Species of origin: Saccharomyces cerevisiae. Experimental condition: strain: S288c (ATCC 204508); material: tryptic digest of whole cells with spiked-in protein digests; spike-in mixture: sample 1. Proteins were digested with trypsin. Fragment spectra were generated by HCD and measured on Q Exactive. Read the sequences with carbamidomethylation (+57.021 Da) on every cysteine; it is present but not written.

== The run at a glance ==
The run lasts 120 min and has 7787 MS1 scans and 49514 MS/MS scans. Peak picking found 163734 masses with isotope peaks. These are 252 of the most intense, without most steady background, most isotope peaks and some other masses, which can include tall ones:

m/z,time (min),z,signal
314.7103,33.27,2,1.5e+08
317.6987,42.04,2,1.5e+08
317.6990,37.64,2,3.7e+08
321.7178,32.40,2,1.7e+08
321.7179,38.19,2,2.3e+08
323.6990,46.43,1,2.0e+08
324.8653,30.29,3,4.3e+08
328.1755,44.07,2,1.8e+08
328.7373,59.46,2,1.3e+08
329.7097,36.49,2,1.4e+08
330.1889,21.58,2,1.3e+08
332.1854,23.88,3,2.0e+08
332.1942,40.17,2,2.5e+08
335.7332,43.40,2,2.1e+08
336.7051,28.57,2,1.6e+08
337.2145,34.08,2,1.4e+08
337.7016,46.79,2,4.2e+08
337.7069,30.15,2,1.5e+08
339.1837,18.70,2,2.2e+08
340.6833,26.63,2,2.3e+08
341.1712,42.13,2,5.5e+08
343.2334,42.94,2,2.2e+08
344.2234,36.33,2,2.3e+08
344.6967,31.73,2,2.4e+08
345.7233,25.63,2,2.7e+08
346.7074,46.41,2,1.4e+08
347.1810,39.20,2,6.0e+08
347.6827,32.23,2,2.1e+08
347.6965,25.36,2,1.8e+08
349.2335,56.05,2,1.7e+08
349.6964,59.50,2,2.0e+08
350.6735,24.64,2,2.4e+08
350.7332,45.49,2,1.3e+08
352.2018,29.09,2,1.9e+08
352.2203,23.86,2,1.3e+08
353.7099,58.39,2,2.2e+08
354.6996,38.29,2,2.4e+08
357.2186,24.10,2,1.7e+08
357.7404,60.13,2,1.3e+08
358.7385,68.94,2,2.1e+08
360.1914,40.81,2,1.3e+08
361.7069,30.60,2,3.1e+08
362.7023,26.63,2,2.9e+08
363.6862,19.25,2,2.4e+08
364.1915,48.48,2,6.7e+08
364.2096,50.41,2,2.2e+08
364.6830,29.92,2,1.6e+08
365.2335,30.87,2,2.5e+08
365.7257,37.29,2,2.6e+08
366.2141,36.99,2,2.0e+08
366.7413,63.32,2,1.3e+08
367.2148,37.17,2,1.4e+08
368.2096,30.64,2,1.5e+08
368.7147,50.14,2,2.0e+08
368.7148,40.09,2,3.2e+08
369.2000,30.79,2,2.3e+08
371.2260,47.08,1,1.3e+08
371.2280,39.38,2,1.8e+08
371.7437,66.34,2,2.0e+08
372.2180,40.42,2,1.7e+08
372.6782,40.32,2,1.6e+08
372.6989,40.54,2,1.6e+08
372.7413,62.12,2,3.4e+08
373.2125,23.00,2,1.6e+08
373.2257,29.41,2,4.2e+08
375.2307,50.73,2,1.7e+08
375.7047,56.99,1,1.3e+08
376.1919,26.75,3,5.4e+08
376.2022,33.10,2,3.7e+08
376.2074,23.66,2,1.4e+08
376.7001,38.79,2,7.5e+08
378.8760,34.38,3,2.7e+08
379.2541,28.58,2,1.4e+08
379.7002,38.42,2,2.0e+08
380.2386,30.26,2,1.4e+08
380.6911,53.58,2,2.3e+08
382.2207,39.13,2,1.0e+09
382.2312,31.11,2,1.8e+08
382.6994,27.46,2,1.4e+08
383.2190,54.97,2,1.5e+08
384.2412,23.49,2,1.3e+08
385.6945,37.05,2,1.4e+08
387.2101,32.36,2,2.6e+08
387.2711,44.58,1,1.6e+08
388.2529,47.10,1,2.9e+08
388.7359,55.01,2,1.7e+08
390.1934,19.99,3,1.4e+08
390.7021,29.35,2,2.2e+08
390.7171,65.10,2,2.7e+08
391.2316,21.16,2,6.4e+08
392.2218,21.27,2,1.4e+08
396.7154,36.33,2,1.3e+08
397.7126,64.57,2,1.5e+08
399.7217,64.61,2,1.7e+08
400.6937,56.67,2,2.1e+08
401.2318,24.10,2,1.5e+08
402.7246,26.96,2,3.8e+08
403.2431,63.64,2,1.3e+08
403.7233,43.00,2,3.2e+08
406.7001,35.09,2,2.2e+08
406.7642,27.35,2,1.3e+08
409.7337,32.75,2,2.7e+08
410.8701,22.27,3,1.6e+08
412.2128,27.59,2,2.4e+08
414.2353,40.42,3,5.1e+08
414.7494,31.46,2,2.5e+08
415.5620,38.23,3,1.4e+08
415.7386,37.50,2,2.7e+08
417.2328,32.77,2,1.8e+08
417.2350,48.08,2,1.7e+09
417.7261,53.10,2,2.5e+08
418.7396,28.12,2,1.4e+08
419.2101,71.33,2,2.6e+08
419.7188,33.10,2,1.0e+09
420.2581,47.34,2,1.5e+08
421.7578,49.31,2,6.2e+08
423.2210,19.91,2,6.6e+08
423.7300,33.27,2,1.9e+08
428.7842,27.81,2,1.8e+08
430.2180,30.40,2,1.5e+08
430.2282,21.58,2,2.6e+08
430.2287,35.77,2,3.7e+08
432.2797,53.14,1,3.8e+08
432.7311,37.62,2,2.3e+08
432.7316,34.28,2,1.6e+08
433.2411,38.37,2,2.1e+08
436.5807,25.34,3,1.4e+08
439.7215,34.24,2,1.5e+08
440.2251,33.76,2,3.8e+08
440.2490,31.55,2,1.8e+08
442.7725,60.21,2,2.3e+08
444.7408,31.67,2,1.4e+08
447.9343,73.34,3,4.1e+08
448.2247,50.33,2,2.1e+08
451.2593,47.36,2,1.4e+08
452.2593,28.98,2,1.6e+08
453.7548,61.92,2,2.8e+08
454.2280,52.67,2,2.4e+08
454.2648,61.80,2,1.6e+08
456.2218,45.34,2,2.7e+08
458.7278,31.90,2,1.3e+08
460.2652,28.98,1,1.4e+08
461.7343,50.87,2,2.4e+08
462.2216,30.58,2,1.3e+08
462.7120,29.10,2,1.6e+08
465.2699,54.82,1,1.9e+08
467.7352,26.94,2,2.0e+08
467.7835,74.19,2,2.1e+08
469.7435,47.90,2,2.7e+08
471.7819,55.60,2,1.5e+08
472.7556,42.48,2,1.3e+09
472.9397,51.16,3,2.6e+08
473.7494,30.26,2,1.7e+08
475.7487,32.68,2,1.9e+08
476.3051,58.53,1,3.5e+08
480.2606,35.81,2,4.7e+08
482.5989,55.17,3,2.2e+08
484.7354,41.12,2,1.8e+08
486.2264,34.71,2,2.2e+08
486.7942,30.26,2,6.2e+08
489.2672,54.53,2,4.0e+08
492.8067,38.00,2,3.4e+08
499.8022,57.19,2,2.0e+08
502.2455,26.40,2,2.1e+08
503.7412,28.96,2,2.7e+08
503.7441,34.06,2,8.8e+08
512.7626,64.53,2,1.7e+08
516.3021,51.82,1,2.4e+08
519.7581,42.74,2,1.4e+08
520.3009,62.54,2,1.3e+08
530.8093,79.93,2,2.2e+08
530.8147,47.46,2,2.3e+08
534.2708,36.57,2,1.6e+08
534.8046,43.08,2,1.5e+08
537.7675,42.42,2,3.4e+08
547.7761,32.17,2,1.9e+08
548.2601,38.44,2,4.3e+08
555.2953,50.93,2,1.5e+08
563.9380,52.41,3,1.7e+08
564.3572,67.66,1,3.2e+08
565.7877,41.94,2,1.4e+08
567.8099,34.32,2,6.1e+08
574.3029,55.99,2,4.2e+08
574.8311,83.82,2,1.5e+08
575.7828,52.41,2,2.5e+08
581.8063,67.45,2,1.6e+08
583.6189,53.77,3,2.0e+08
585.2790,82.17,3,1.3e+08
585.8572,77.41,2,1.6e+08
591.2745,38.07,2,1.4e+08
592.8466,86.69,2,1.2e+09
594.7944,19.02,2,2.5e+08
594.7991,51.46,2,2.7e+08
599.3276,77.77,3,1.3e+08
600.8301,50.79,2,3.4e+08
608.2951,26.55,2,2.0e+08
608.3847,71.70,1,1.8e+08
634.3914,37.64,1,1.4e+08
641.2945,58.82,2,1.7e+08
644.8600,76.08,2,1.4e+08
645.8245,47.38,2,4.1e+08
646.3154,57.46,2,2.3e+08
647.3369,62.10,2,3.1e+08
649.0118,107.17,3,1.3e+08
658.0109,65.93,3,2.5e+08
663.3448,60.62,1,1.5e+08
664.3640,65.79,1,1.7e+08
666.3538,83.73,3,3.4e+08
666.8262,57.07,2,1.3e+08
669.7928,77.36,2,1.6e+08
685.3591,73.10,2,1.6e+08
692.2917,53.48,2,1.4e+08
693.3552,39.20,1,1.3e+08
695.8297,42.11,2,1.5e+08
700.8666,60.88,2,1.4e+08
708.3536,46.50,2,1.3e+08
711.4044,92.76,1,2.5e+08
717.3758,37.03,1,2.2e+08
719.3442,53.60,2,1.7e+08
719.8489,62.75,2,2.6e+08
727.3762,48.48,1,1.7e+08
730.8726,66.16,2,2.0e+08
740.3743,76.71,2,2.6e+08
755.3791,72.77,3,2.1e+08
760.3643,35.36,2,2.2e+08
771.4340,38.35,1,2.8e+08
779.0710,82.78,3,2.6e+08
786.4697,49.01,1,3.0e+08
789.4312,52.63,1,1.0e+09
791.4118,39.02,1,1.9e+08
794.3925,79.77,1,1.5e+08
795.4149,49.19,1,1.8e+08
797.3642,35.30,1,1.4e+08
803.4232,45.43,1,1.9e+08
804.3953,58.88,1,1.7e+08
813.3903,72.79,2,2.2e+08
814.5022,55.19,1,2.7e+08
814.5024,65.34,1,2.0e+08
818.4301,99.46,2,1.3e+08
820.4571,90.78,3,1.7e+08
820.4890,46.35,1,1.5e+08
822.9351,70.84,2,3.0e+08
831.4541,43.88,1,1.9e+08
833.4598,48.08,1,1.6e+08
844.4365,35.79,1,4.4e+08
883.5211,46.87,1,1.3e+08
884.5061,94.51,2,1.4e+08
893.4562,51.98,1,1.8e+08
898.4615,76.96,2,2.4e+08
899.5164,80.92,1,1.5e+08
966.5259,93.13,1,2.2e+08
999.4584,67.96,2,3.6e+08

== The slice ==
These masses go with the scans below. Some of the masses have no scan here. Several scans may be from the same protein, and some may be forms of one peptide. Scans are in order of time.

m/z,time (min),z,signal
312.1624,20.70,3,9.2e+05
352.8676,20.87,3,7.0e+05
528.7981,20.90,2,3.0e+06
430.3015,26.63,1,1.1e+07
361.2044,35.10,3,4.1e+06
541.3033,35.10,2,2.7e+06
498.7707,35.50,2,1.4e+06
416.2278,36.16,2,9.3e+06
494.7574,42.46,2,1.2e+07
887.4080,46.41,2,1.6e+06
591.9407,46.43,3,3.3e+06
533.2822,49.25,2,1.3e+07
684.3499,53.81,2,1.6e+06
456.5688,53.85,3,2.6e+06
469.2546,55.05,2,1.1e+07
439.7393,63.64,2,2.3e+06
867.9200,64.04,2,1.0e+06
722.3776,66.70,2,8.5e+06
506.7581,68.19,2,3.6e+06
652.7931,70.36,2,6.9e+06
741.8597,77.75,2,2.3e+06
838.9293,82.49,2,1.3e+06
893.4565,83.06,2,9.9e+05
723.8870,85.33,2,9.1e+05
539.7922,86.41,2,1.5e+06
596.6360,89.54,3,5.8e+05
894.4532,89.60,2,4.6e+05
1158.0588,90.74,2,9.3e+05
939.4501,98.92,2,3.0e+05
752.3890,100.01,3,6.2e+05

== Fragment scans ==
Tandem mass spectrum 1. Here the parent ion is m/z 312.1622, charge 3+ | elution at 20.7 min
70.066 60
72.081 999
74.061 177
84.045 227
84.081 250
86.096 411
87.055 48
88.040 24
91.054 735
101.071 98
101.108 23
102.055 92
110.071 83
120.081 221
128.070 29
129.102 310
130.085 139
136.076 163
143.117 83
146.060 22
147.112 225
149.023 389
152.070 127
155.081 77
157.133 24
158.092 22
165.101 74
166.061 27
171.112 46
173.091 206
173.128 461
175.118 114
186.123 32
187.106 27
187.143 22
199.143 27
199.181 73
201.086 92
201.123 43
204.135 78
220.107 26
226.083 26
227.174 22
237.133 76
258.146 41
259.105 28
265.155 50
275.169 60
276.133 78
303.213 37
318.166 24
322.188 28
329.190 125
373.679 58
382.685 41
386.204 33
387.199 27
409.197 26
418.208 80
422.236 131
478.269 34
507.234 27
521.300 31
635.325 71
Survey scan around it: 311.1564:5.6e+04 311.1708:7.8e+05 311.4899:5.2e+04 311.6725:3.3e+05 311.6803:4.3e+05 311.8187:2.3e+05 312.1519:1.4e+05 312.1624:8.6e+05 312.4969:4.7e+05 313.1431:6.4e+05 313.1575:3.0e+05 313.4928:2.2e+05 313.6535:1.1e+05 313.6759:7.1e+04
Peptide matches:
- VASSAVMNR (45%)
Protein: Nucleoporin NUP2 (NUP2, P32499), if the peptide is right
Assignments: 175.118 [y1]; 382.685 [y7²⁺]; 418.208 [y8²⁺]; 171.112 [b2]; 258.146 [b3]; 158.092 [y1-NH3]; 373.679 [y7-H2O²⁺]; 409.197 [y8-H2O²⁺]; 143.117 [a2]; 72.081 [imm. V]; 87.055 [imm. N]

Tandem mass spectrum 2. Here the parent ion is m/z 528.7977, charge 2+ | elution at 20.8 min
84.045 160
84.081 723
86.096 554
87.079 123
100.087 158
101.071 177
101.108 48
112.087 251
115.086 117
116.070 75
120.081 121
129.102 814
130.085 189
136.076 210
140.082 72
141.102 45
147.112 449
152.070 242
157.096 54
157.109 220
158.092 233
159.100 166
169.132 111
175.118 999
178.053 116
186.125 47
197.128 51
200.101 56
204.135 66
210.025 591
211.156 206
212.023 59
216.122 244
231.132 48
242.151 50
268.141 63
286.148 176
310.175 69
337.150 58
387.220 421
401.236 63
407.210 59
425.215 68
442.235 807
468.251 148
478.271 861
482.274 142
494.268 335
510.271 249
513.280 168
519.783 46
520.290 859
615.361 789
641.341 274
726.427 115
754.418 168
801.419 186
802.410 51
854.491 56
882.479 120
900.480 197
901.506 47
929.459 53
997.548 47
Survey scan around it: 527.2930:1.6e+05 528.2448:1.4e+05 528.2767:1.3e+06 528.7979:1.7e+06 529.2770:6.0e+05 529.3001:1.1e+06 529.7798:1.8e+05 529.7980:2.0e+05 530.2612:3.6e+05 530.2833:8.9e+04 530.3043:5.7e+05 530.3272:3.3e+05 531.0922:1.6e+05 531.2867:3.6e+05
Peptide matches:
- RVADAQIQR (99%)
Protein: Nucleoporin NUP2 (NUP2, P32499)
Assignments: 175.118 [y1]; 615.361 [y5]; 801.419 [y7]; 900.480 [y8]; 442.235 [b4]; 513.280 [b5]; 641.341 [b6]; 754.418 [b7]; 882.479 [b8]; 157.109 [y1-H2O]; 158.092 [y1-NH3]; 286.148 [y2-NH3]; 425.215 [b4-NH3]; 726.427 [a7]; 520.290 [prec-NH3²⁺]; 84.045 [imm. Q-NH3]; 86.096 [imm. L/I]; 101.071 [imm. Q]; 112.087 [imm. R-NH3]

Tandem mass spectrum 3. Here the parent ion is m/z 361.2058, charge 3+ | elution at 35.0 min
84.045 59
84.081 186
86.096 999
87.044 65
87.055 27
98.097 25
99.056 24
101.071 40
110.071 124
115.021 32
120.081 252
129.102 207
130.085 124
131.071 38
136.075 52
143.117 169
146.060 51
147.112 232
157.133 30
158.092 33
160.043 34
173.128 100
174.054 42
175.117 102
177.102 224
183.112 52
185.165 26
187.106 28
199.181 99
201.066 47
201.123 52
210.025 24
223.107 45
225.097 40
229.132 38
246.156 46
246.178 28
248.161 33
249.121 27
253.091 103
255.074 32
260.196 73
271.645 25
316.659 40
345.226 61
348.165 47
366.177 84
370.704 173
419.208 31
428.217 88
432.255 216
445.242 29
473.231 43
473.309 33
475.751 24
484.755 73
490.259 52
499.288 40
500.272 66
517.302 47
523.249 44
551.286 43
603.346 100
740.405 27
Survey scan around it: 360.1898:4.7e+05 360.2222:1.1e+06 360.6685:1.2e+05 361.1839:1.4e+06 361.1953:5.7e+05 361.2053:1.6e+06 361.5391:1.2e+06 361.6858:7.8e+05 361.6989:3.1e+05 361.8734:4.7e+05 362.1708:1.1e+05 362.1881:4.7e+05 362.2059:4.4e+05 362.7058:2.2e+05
Peptide matches:
- LLDHLQNTK (99%)
Protein: ATP-dependent RNA helicase HAS1 (HAS1, Q03532)
Assignments: 147.112 [y1]; 248.161 [y2]; 490.259 [y4]; 603.346 [y5]; 740.405 [y6]; 370.704 [y6²⁺]; 428.217 [y7²⁺]; 484.755 [y8²⁺]; 129.102 [y1-H2O]; 130.085 [y1-NH3]; 473.231 [y4-NH3]; 419.208 [y7-H2O²⁺]; 475.751 [y8-H2O²⁺]; 199.181 [a2]; 225.097 [int. DH-CO]; 253.091 [int. DH]; 366.177 [int. LDH]; 84.045 [imm. Q-NH3]; 84.081 [imm. K-NH3]; 86.096 [imm. L/I]; 87.055 [imm. N]; 101.071 [imm. Q]; 110.071 [imm. H]

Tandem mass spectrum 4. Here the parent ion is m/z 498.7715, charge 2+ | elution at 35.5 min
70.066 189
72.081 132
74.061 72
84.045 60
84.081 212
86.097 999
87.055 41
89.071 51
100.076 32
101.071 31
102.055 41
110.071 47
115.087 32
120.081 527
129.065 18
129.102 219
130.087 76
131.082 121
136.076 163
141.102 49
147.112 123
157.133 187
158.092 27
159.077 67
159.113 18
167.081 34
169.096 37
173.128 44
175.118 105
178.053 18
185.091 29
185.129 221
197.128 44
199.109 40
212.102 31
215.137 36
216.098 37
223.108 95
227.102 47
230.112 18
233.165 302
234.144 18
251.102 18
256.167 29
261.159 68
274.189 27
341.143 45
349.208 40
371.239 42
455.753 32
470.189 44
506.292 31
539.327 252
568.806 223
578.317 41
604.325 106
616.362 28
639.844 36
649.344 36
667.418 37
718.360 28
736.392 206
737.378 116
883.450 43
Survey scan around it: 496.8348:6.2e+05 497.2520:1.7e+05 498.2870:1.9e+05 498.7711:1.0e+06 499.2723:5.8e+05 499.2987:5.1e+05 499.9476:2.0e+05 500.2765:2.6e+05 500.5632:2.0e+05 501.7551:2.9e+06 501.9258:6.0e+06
Peptide matches:
- LFSATQTTK (90%)
Protein: ATP-dependent RNA helicase HAS1 (HAS1, Q03532)
Assignments: 147.112 [y1]; 349.208 [y3]; 578.317 [y5]; 649.344 [y6]; 736.392 [y7]; 883.450 [y8]; 261.159 [b2]; 129.102 [y1-H2O]; 130.087 [y1-NH3]; 233.165 [a2]; 131.082 [int. SA-CO]; 159.077 [int. SA]; 212.102 [int. TQ-H2O]; 230.112 [int. TQ]; 74.061 [imm. T]; 84.045 [imm. Q-NH3]; 84.081 [imm. K-NH3]; 86.097 [imm. L/I]; 101.071 [imm. Q]; 120.081 [imm. F]

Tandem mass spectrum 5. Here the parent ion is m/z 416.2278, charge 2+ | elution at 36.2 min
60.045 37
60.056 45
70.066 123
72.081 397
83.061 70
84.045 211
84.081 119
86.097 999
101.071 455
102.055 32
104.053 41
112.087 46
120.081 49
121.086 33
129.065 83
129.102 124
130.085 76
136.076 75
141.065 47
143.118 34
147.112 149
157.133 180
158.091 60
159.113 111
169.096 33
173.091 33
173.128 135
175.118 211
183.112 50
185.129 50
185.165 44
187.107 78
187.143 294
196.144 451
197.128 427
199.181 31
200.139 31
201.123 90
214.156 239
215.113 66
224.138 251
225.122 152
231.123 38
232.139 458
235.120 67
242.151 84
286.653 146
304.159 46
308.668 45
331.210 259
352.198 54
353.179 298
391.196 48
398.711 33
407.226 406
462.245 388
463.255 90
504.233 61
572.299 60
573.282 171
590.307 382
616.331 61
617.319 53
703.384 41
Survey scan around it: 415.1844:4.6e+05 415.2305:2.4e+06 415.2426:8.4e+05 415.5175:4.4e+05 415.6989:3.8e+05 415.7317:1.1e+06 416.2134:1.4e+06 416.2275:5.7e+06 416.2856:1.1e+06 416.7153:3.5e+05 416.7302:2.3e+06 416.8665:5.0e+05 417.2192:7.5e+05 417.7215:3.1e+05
Peptide matches:
- QLQMVGR (99%)
Protein: Repressible acid phosphatase (PHO5, P00635)
Assignments: 175.118 [y1]; 232.139 [y2]; 331.210 [y3]; 462.245 [y4]; 590.307 [y5]; 703.384 [y6]; 352.198 [y6²⁺]; 242.151 [b2]; 158.091 [y1-NH3]; 215.113 [y2-NH3]; 573.282 [y5-NH3]; 224.138 [b2-H2O]; 225.122 [b2-NH3]; 353.179 [b3-NH3]; 101.071 [a1]; 214.156 [a2]; 407.226 [prec-H2O²⁺]; 72.081 [imm. V]; 84.045 [imm. Q-NH3]; 86.097 [imm. L/I]; 104.053 [imm. M]; 112.087 [imm. R-NH3]

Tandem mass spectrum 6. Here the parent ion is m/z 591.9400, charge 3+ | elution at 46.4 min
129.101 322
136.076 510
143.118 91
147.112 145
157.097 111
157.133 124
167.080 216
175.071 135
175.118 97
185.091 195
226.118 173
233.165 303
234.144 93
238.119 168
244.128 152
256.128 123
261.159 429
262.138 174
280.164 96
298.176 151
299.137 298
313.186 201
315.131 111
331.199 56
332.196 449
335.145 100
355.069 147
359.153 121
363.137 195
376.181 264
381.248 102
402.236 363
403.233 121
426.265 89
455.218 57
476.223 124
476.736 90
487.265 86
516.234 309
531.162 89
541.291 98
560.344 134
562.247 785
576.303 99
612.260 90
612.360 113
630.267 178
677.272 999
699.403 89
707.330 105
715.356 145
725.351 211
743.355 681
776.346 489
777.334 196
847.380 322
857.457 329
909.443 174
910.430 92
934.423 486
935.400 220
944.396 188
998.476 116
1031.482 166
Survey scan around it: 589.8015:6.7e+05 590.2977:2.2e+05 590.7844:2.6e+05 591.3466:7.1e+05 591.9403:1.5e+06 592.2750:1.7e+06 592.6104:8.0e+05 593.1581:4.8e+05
Peptide matches:
- DSDKPSLPSAVDGENDK (99%)
Protein: Nucleoporin NUP2 (NUP2, P32499)
Assignments: 147.112 [y1]; 262.138 [y2]; 376.181 [y3]; 562.247 [y5]; 677.272 [y6]; 776.346 [y7]; 847.380 [y8]; 934.423 [y9]; 516.234 [y10²⁺]; 630.267 [b6]; 743.355 [b7]; 998.476 [b10]; 129.101 [y1-H2O]; 244.128 [y2-H2O]; 359.153 [y3-NH3]; 612.260 [b6-H2O]; 725.351 [b7-H2O]; 909.443 [b9-H2O]; 455.218 [b9-H2O²⁺]; 175.071 [a2]; 715.356 [a7]; 157.097 [int. PS-CO]; 167.080 [int. PS-H2O]; 185.091 [int. PS]; 238.119 [int. PSA-H2O]; 256.128 [int. PSA]; 280.164 [int. PSL-H2O]; 298.176 [int. PSL]; 313.186 [int. KPS]

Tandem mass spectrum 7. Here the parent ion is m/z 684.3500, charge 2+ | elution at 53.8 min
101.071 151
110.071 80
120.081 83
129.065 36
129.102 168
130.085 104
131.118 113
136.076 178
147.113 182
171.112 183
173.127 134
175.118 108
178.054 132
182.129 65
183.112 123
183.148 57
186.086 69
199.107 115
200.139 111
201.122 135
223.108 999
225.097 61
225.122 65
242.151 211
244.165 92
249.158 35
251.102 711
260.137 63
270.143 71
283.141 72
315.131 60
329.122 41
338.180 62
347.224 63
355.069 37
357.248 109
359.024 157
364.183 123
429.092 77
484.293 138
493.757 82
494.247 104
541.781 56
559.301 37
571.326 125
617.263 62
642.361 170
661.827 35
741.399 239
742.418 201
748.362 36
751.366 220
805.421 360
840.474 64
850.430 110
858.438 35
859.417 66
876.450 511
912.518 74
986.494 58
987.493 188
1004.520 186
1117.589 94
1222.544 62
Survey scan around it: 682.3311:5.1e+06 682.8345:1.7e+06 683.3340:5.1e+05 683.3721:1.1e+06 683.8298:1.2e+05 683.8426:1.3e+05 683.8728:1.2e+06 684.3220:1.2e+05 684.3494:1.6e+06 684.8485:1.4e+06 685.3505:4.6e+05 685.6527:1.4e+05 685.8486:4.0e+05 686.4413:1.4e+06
Peptide matches:
- SYLQAYASHSLK (99%)
Protein: ATP-dependent RNA helicase HAS1 (HAS1, Q03532)
Assignments: 147.113 [y1]; 347.224 [y3]; 484.293 [y4]; 571.326 [y5]; 642.361 [y6]; 805.421 [y7]; 876.450 [y8]; 1004.520 [y9]; 1117.589 [y10]; 559.301 [y10²⁺]; 251.102 [b2]; 364.183 [b3]; 129.102 [y1-H2O]; 130.085 [y1-NH3]; 858.438 [y8-H2O]; 859.417 [y8-NH3]; 986.494 [y9-H2O]; 987.493 [y9-NH3]; 493.757 [y9-H2O²⁺]; 494.247 [y9-NH3²⁺]; 223.108 [a2]; 173.127 [int. SL-CO]; 183.112 [int. SL-H2O]; 201.122 [int. SL]; 225.097 [int. SH]; 242.151 [int. LQ]; 338.180 [int. HSL]; 101.071 [imm. Q]; 110.071 [imm. H]; 136.076 [imm. Y]

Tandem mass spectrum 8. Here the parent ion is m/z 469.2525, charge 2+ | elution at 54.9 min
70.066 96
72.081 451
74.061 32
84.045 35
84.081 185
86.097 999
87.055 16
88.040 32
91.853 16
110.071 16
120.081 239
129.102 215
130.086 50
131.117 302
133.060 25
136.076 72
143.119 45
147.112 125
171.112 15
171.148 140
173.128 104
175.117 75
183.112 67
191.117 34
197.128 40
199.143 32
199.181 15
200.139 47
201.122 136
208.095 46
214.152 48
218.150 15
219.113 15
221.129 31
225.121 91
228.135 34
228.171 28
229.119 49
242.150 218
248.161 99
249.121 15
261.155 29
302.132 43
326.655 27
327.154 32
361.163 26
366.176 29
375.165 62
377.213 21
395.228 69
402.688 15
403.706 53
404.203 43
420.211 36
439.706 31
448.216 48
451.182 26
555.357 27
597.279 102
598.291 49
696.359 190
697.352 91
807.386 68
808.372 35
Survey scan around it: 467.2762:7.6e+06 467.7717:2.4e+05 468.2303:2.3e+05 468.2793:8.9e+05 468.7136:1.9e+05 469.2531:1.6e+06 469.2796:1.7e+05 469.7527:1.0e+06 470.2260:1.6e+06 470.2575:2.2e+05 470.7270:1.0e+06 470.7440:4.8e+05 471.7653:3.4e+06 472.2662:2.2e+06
Peptide matches:
- LQVSDFTK (99%)
Protein: U3 small nucleolar RNA-associated protein 20 (UTP20, P35194)
Assignments: 147.112 [y1]; 248.161 [y2]; 395.228 [y3]; 597.279 [y5]; 696.359 [y6]; 242.150 [b2]; 129.102 [y1-H2O]; 130.086 [y1-NH3]; 377.213 [y3-H2O]; 807.386 [y7-NH3]; 403.706 [y7-H2O²⁺]; 404.203 [y7-NH3²⁺]; 225.121 [b2-NH3]; 214.152 [a2]; 200.139 [int. QV-CO]; 221.129 [int. FT-CO]; 228.135 [int. QV]; 249.121 [int. FT]; 302.132 [int. VSD]; 451.182 [int. SDFT]; 72.081 [imm. V]; 74.061 [imm. T]; 84.045 [imm. Q-NH3]; 84.081 [imm. K-NH3]; 86.097 [imm. L/I]; 88.040 [imm. D]; 120.081 [imm. F]

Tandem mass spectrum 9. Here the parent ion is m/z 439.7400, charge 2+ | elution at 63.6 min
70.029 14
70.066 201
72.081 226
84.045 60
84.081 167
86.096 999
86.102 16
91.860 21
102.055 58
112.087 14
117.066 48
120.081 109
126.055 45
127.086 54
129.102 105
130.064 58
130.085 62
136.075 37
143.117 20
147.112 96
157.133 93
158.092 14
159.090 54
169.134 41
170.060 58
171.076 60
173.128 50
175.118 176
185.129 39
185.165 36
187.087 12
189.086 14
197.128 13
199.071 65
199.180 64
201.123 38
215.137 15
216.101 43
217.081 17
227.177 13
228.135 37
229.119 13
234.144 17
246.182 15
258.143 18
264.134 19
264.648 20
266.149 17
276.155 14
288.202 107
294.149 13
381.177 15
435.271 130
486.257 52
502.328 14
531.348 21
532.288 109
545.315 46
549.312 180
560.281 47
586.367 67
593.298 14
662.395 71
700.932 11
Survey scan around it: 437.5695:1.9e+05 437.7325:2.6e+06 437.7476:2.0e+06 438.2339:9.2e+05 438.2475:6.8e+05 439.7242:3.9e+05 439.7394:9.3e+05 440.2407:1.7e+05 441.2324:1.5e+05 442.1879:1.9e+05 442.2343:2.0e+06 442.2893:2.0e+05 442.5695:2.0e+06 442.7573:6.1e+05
Peptide matches:
- ESLNFLR (99%)
Protein: U3 small nucleolar RNA-associated protein 20 (UTP20, P35194)
Assignments: 175.118 [y1]; 288.202 [y2]; 435.271 [y3]; 549.312 [y4]; 662.395 [y5]; 217.081 [b2]; 158.092 [y1-NH3]; 532.288 [y4-NH3]; 199.071 [b2-H2O]; 102.055 [a1]; 189.086 [a2]; 173.128 [int. SL-CO]; 201.123 [int. SL]; 228.135 [int. LN]; 84.045 [imm. E-H2O]; 86.096 [imm. L/I]; 112.087 [imm. R-NH3]; 120.081 [imm. F]

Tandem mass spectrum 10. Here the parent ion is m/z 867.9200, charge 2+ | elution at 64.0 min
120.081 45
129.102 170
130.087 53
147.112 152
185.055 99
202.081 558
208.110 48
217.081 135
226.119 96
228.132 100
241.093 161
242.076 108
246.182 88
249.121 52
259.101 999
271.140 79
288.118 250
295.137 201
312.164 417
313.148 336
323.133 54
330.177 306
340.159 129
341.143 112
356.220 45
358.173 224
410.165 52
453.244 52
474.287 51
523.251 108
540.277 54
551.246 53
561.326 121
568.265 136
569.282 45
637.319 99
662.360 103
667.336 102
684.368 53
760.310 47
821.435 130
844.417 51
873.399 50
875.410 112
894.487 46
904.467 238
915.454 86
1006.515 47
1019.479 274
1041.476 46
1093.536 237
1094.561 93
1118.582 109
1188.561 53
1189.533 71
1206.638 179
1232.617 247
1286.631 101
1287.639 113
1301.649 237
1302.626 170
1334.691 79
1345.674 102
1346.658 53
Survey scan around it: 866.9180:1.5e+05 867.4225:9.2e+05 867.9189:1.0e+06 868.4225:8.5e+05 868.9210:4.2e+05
Peptide matches: unassigned

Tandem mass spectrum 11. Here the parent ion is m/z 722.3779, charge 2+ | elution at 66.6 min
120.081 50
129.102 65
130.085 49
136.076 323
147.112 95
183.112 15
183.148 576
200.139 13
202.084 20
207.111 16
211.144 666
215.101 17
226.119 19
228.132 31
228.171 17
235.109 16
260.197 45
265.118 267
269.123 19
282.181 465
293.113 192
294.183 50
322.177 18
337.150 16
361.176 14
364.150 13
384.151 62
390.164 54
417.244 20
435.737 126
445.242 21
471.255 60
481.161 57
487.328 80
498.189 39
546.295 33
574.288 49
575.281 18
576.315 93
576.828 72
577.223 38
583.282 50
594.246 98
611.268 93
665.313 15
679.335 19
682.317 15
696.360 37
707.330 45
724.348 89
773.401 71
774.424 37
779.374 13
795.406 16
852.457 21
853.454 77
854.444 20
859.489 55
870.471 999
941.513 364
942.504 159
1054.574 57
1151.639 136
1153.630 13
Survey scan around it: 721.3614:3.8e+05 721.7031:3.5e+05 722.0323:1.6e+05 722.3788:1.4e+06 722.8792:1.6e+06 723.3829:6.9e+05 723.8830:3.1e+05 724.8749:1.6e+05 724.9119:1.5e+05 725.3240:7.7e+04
Peptide matches:
- YEPLAPGNDNLIK (99%)
Protein: Nucleoporin NUP2 (NUP2, P32499)
Assignments: 147.112 [y1]; 260.197 [y2]; 487.328 [y4]; 773.401 [y7]; 870.471 [y8]; 435.737 [y8²⁺]; 941.513 [y9]; 471.255 [y9²⁺]; 1054.574 [y10]; 1151.639 [y11]; 576.315 [y11²⁺]; 293.113 [b2]; 390.164 [b3]; 574.288 [b5]; 129.102 [y1-H2O]; 130.085 [y1-NH3]; 852.457 [y8-H2O]; 853.454 [y8-NH3]; 265.118 [a2]; 546.295 [a5]; 183.148 [int. PL-CO]; 200.139 [int. NL-CO]; 211.144 [int. PL]; 226.119 [int. APG]; 228.132 [int. NL]; 269.123 [int. PGN]; 282.181 [int. PLA]; 384.151 [int. PGND]; 136.076 [imm. Y]

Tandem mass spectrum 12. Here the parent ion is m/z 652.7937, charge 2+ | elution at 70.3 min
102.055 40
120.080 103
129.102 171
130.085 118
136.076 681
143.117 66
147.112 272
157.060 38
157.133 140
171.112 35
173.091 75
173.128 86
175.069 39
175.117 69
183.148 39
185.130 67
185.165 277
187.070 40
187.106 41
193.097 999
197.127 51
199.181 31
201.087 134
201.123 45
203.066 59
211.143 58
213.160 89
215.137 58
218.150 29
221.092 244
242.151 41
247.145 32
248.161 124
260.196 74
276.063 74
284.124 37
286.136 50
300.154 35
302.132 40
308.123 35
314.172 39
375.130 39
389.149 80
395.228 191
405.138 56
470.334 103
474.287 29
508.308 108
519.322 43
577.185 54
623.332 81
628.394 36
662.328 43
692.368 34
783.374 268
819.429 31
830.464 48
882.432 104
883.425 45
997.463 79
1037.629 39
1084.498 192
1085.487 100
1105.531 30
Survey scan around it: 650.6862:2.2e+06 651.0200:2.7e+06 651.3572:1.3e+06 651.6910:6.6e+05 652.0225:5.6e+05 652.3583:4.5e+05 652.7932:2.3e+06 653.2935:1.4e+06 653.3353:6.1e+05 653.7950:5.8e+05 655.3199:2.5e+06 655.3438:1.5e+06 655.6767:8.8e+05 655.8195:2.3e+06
Peptide matches:
- GYSDVCDIFTK (99%)
Protein: Repressible acid phosphatase (PHO5, P00635)
Assignments: 147.112 [y1]; 248.161 [y2]; 395.228 [y3]; 508.308 [y4]; 623.332 [y5]; 783.374 [y6]; 882.432 [y7]; 997.463 [y8]; 1084.498 [y9]; 221.092 [b2]; 308.123 [b3]; 129.102 [y1-H2O]; 130.085 [y1-NH3]; 405.138 [b4-H2O]; 193.097 [a2]; 175.069 [int. SD-CO]; 203.066 [int. SD]; 276.063 [int. CD]; 284.124 [int. SDV-H2O]; 302.132 [int. SDV]; 375.130 [int. DVC]; 389.149 [int. CDI]; 120.080 [imm. F]; 136.076 [imm. Y]

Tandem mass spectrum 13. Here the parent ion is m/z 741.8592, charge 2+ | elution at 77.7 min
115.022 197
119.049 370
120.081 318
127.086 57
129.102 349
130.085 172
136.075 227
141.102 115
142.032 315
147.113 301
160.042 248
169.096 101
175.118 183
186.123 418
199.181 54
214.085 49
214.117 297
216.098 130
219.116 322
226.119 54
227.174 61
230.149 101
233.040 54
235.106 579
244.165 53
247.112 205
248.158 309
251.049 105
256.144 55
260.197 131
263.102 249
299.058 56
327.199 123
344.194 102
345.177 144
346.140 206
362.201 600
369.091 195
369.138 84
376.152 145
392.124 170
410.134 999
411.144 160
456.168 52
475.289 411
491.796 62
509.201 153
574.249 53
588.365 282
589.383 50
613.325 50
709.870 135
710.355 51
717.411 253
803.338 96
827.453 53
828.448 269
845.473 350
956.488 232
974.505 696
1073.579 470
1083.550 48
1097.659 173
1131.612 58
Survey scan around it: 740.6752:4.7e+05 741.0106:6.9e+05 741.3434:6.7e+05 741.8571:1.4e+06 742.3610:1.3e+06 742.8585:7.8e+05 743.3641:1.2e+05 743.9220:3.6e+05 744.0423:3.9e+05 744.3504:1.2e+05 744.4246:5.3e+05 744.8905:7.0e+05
Peptide matches:
- DFM(ox)VEQELLNTK (99%)
Protein: Hexokinase-1 (HXK1, P04806)
Assignments: 147.113 [y1]; 248.158 [y2]; 362.201 [y3]; 475.289 [y4]; 588.365 [y5]; 717.411 [y6]; 845.473 [y7]; 974.505 [y8]; 1073.579 [y9]; 263.102 [b2]; 410.134 [b3]; 509.201 [b4]; 129.102 [y1-H2O]; 130.085 [y1-NH3]; 230.149 [y2-H2O]; 344.194 [y3-H2O]; 345.177 [y3-NH3]; 827.453 [y7-H2O]; 828.448 [y7-NH3]; 956.488 [y8-H2O]; 346.140 [b3-CH4SO]; 392.124 [b3-H2O]; 574.249 [b5-CH4SO]; 235.106 [a2]; 199.181 [int. LL-CO]; 216.098 [int. NT]; 219.116 [int. M(ox)V-CO]; 227.174 [int. LL]; 247.112 [int. M(ox)V]; 376.152 [int. M(ox)VE]; 120.081 [imm. F]

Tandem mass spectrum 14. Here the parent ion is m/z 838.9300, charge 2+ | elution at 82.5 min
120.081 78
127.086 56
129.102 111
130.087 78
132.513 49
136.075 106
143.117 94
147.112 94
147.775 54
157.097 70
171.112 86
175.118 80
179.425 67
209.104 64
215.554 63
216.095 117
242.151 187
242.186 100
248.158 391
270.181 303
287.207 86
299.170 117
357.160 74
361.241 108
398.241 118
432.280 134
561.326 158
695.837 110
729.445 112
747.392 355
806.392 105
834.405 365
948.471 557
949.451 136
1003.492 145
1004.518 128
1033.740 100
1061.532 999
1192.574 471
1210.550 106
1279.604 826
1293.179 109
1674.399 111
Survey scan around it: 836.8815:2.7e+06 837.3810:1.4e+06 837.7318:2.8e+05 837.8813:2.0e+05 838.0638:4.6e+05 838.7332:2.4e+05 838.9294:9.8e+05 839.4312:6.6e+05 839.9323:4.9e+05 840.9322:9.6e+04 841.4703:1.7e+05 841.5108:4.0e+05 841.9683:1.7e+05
Peptide matches:
- VGIQSMLNSGEEAITK (99%)
Protein: Suppressor of mar1-1 protein (SUM1, P46676)
Assignments: 147.112 [y1]; 248.158 [y2]; 361.241 [y3]; 432.280 [y4]; 561.326 [y5]; 747.392 [y7]; 834.405 [y8]; 948.471 [y9]; 1061.532 [y10]; 1192.574 [y11]; 1279.604 [y12]; 157.097 [b2]; 270.181 [b3]; 398.241 [b4]; 130.087 [y1-NH3]; 695.837 [y13-NH3²⁺]; 129.102 [a2]; 242.186 [a3]; 143.117 [int. GI-CO]; 171.112 [int. GI]; 216.095 [int. QS]; 242.151 [int. IQ]; 299.170 [int. GIQ]

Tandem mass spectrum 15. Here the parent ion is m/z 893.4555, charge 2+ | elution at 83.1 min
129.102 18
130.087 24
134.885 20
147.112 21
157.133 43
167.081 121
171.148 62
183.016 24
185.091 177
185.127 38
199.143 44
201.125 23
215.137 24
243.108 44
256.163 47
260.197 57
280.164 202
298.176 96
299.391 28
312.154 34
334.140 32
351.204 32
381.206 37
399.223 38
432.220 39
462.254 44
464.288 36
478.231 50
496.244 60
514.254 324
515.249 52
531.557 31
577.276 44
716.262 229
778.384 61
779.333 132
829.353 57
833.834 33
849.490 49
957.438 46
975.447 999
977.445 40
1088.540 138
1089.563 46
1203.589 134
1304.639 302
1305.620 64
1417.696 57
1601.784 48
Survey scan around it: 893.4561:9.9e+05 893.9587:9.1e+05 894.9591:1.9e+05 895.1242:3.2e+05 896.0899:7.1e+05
Peptide matches:
- ALPSITDIPVSDDSDIK (99%)
Protein: Suppressor of mar1-1 protein (SUM1, P46676)
Assignments: 147.112 [y1]; 260.197 [y2]; 462.254 [y4]; 577.276 [y5]; 779.333 [y7]; 975.447 [y9]; 1088.540 [y10]; 1203.589 [y11]; 1304.639 [y12]; 1417.696 [y13]; 1601.784 [y15]; 185.127 [b2]; 129.102 [y1-H2O]; 130.087 [y1-NH3]; 957.438 [y9-H2O]; 351.204 [b4-H2O]; 464.288 [b5-H2O]; 157.133 [a2]; 167.081 [int. PS-H2O]; 185.091 [int. PS]; 215.137 [int. IT]; 280.164 [int. LPS-H2O]; 298.176 [int. LPS]; 399.223 [int. PSIT]

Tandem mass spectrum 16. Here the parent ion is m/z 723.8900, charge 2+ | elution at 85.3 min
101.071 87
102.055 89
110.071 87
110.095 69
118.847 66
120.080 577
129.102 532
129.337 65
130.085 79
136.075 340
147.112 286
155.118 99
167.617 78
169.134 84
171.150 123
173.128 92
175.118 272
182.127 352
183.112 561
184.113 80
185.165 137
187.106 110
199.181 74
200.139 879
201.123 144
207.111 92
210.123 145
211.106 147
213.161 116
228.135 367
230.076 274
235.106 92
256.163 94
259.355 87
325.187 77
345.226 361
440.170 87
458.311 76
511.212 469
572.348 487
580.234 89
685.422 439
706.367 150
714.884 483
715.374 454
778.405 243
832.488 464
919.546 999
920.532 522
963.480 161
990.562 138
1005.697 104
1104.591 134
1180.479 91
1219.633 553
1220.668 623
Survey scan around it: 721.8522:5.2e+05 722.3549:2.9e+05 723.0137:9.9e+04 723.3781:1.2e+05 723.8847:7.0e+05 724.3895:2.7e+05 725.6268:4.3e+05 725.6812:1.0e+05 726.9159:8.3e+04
Peptide matches:
- QVDNASFLNLGLR (99%)
Protein: U3 small nucleolar RNA-associated protein 20 (UTP20, P35194)
Assignments: 175.118 [y1]; 345.226 [y3]; 458.311 [y4]; 572.348 [y5]; 685.422 [y6]; 832.488 [y7]; 919.546 [y8]; 990.562 [y9]; 1104.591 [y10]; 1219.633 [y11]; 228.135 [b2]; 210.123 [b2-H2O]; 211.106 [b2-NH3]; 440.170 [b4-NH3]; 511.212 [b5-NH3]; 101.071 [a1]; 200.139 [a2]; 714.884 [prec-H2O²⁺]; 715.374 [prec-NH3²⁺]; 207.111 [int. SF-CO]; 230.076 [int. DN]; 235.106 [int. SF]; 120.080 [imm. F]

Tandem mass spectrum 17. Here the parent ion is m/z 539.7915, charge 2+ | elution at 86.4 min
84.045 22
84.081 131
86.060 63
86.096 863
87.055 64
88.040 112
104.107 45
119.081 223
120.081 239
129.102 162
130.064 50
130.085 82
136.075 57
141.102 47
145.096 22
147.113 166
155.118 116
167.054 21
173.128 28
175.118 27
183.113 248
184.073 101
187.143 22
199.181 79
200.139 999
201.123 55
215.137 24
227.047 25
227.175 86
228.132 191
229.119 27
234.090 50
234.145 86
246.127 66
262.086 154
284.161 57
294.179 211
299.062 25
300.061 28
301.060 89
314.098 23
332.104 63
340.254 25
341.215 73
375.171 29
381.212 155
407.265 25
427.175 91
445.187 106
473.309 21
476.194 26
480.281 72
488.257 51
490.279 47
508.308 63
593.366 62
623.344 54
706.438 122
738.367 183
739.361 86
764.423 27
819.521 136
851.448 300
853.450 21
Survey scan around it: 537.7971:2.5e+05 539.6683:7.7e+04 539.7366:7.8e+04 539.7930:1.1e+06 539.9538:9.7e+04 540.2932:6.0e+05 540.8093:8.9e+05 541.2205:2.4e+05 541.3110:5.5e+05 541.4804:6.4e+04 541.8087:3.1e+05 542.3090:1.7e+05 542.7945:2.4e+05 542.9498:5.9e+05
Peptide matches:
- NLLDDTLFK (99%)
Protein: U3 small nucleolar RNA-associated protein 20 (UTP20, P35194)
Assignments: 147.113 [y1]; 294.179 [y2]; 407.265 [y3]; 508.308 [y4]; 623.344 [y5]; 738.367 [y6]; 851.448 [y7]; 228.132 [b2]; 341.215 [b3]; 129.102 [y1-H2O]; 130.085 [y1-NH3]; 87.055 [a1]; 200.139 [a2]; 187.143 [int. TL-CO]; 199.181 [int. LL-CO]; 201.123 [int. LD-CO]; 215.137 [int. TL]; 227.175 [int. LL]; 229.119 [int. LD]; 84.081 [imm. K-NH3]; 86.096 [imm. L/I]; 88.040 [imm. D]; 120.081 [imm. F]

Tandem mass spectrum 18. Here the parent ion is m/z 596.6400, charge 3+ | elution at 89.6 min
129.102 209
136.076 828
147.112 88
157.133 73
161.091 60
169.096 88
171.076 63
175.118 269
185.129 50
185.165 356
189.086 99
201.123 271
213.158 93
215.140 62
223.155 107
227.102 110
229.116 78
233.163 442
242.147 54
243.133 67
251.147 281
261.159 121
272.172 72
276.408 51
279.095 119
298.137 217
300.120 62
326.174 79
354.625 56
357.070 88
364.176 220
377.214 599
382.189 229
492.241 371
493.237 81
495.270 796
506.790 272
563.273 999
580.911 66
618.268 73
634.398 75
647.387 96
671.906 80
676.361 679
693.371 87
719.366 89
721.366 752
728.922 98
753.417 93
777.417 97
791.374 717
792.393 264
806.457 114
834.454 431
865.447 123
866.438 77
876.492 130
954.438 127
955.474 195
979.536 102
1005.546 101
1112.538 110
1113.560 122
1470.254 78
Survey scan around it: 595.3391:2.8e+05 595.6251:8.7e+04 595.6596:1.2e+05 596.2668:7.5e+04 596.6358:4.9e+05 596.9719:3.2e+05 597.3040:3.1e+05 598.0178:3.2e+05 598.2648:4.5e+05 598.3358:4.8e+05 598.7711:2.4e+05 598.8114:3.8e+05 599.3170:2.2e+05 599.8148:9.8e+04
Peptide matches:
- HIMLPELYDIADTTR (90%)
Protein: U3 small nucleolar RNA-associated protein 20 (UTP20, P35194)
Assignments: 175.118 [y1]; 377.214 [y3]; 492.241 [y4]; 563.273 [y5]; 676.361 [y6]; 791.374 [y7]; 954.438 [y8]; 251.147 [b2]; 382.189 [b3]; 495.270 [b4]; 721.366 [b6]; 834.454 [b7]; 1112.538 [b9]; 364.176 [b3-H2O]; 223.155 [a2]; 693.371 [a6]; 806.457 [a7]; 157.133 [int. IA-CO]; 185.129 [int. IA]; 201.123 [int. DI-CO]; 227.102 [int. PE]; 229.116 [int. DI]; 243.133 [int. EL]; 279.095 [int. YD]; 136.076 [imm. Y]

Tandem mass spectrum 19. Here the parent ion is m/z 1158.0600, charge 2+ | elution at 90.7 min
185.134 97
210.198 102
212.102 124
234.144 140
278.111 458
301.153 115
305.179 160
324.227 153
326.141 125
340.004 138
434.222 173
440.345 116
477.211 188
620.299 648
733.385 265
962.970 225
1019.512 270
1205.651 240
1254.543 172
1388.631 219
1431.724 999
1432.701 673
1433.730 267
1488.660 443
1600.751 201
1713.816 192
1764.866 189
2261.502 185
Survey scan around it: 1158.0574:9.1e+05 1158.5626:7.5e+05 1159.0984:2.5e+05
Peptide matches:
- YNLPNGGPAPESVTNAIWEASK (90%)
Protein: Phosphoglucomutase 1 (PGM1, P33401)
Assignments: 234.144 [y2]; 305.179 [y3]; 434.222 [y4]; 620.299 [y5]; 733.385 [y6]; 1019.512 [y9]; 1431.724 [y13]; 1713.816 [y17]; 962.970 [y19²⁺]; 278.111 [b2]; 212.102 [int. PN]

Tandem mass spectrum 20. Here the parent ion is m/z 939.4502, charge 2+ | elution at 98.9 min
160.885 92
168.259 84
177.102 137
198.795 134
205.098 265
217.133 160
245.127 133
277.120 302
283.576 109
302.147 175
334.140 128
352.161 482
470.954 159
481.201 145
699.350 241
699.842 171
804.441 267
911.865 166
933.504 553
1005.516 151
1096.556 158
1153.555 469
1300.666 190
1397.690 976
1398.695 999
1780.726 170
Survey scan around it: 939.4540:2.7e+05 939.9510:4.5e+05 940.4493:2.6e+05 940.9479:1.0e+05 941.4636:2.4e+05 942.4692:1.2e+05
Peptide matches:
- FGFEPFGYESTDQILK (99%)
Protein: NAD(P)H-hydrate epimerase (NNR1, P40165)
Assignments: 804.441 [y7]; 933.504 [y8]; 1096.556 [y9]; 1153.555 [y10]; 1300.666 [y11]; 1397.690 [y12]; 699.350 [y12²⁺]; 205.098 [b2]; 352.161 [b3]; 481.201 [b4]; 177.102 [a2]; 217.133 [int. PF-CO]; 245.127 [int. PF]; 277.120 [int. FE]; 302.147 [int. PFG]; 334.140 [int. GFE]; 1398.695 [y12 13C]

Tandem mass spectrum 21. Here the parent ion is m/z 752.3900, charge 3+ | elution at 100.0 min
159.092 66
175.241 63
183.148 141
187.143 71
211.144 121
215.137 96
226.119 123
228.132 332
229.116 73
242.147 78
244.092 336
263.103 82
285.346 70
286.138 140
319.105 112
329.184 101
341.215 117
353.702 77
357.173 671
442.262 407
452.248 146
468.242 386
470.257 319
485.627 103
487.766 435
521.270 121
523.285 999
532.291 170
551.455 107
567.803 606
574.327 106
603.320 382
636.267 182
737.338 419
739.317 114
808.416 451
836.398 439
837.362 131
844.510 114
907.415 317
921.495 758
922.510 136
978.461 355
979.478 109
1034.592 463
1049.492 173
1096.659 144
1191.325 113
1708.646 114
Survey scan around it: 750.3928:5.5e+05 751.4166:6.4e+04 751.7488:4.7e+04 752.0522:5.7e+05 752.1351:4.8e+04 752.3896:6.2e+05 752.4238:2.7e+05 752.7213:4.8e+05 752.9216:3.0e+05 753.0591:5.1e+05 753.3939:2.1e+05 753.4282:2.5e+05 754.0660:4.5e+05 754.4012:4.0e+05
Peptide matches:
- LPPVSSPAAATAAAAAAVTSEMNR at M+1 (90%)
Protein: Suppressor of mar1-1 protein (SUM1, P46676)
Assignments: 636.267 [y5]; 737.338 [y6]; 836.398 [y7]; 907.415 [y8]; 978.461 [y9]; 1049.492 [y10]; 211.144 [b2]; 183.148 [a2]

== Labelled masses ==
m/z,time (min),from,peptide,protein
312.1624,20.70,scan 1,VASSAVMNR (only a guess),"NUP2, if the peptide is right"
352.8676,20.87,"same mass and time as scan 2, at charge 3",RVADAQIQR,NUP2
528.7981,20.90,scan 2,RVADAQIQR,NUP2
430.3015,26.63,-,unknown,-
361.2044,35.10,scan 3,LLDHLQNTK,HAS1
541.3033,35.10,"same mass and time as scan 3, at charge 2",LLDHLQNTK,HAS1
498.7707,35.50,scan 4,LFSATQTTK,HAS1
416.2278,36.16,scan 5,QLQMVGR,PHO5
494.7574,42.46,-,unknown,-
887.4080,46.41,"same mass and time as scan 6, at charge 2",DSDKPSLPSAVDGENDK,NUP2
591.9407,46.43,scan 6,DSDKPSLPSAVDGENDK,NUP2
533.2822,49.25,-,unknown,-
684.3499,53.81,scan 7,SYLQAYASHSLK,HAS1
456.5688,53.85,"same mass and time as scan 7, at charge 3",SYLQAYASHSLK,HAS1
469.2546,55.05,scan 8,LQVSDFTK,UTP20
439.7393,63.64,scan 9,ESLNFLR,UTP20
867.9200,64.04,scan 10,unknown,-
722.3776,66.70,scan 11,YEPLAPGNDNLIK,NUP2
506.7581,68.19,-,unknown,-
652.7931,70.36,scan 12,GYSDVCDIFTK,PHO5
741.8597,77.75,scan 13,DFM(ox)VEQELLNTK,HXK1
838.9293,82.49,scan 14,VGIQSMLNSGEEAITK,SUM1
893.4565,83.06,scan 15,ALPSITDIPVSDDSDIK,SUM1
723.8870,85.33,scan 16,QVDNASFLNLGLR,UTP20
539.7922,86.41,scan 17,NLLDDTLFK,UTP20
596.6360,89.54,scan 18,HIMLPELYDIADTTR,UTP20
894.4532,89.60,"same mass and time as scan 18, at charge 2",HIMLPELYDIADTTR,UTP20
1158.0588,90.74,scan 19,YNLPNGGPAPESVTNAIWEASK,PGM1
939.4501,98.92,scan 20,FGFEPFGYESTDQILK,NNR1
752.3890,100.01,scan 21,LPPVSSPAAATAAAAAAVTSEMNR at M+1,SUM1

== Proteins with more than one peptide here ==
- Scans 2, 6 and 11: 3 peptides of Nucleoporin NUP2 (NUP2, P32499). These scans cover residues 4-12, 450-466 and 670-682 of its 720 residues. Scan 1 may belong here too.
- Scans 3, 4 and 7: 3 peptides of ATP-dependent RNA helicase HAS1 (HAS1, Q03532). These scans cover residues 175-183, 226-234 and 449-460 of its 505 residues.
- Scans 5 and 12: 2 peptides of Repressible acid phosphatase (PHO5, P00635). These scans cover residues 68-74 and 271-281 of its 467 residues.
- Scans 8, 9, 16, 17 and 18: 5 peptides of U3 small nucleolar RNA-associated protein 20 (UTP20, P35194). These scans cover residues 550-556, 890-898, 2010-2024, 2151-2163 and 2421-2428 of its 2493 residues.
- Scans 14, 15 and 21: 3 peptides of Suppressor of mar1-1 protein (SUM1, P46676). These scans cover residues 52-68, 507-530 and 673-688 of its 1062 residues.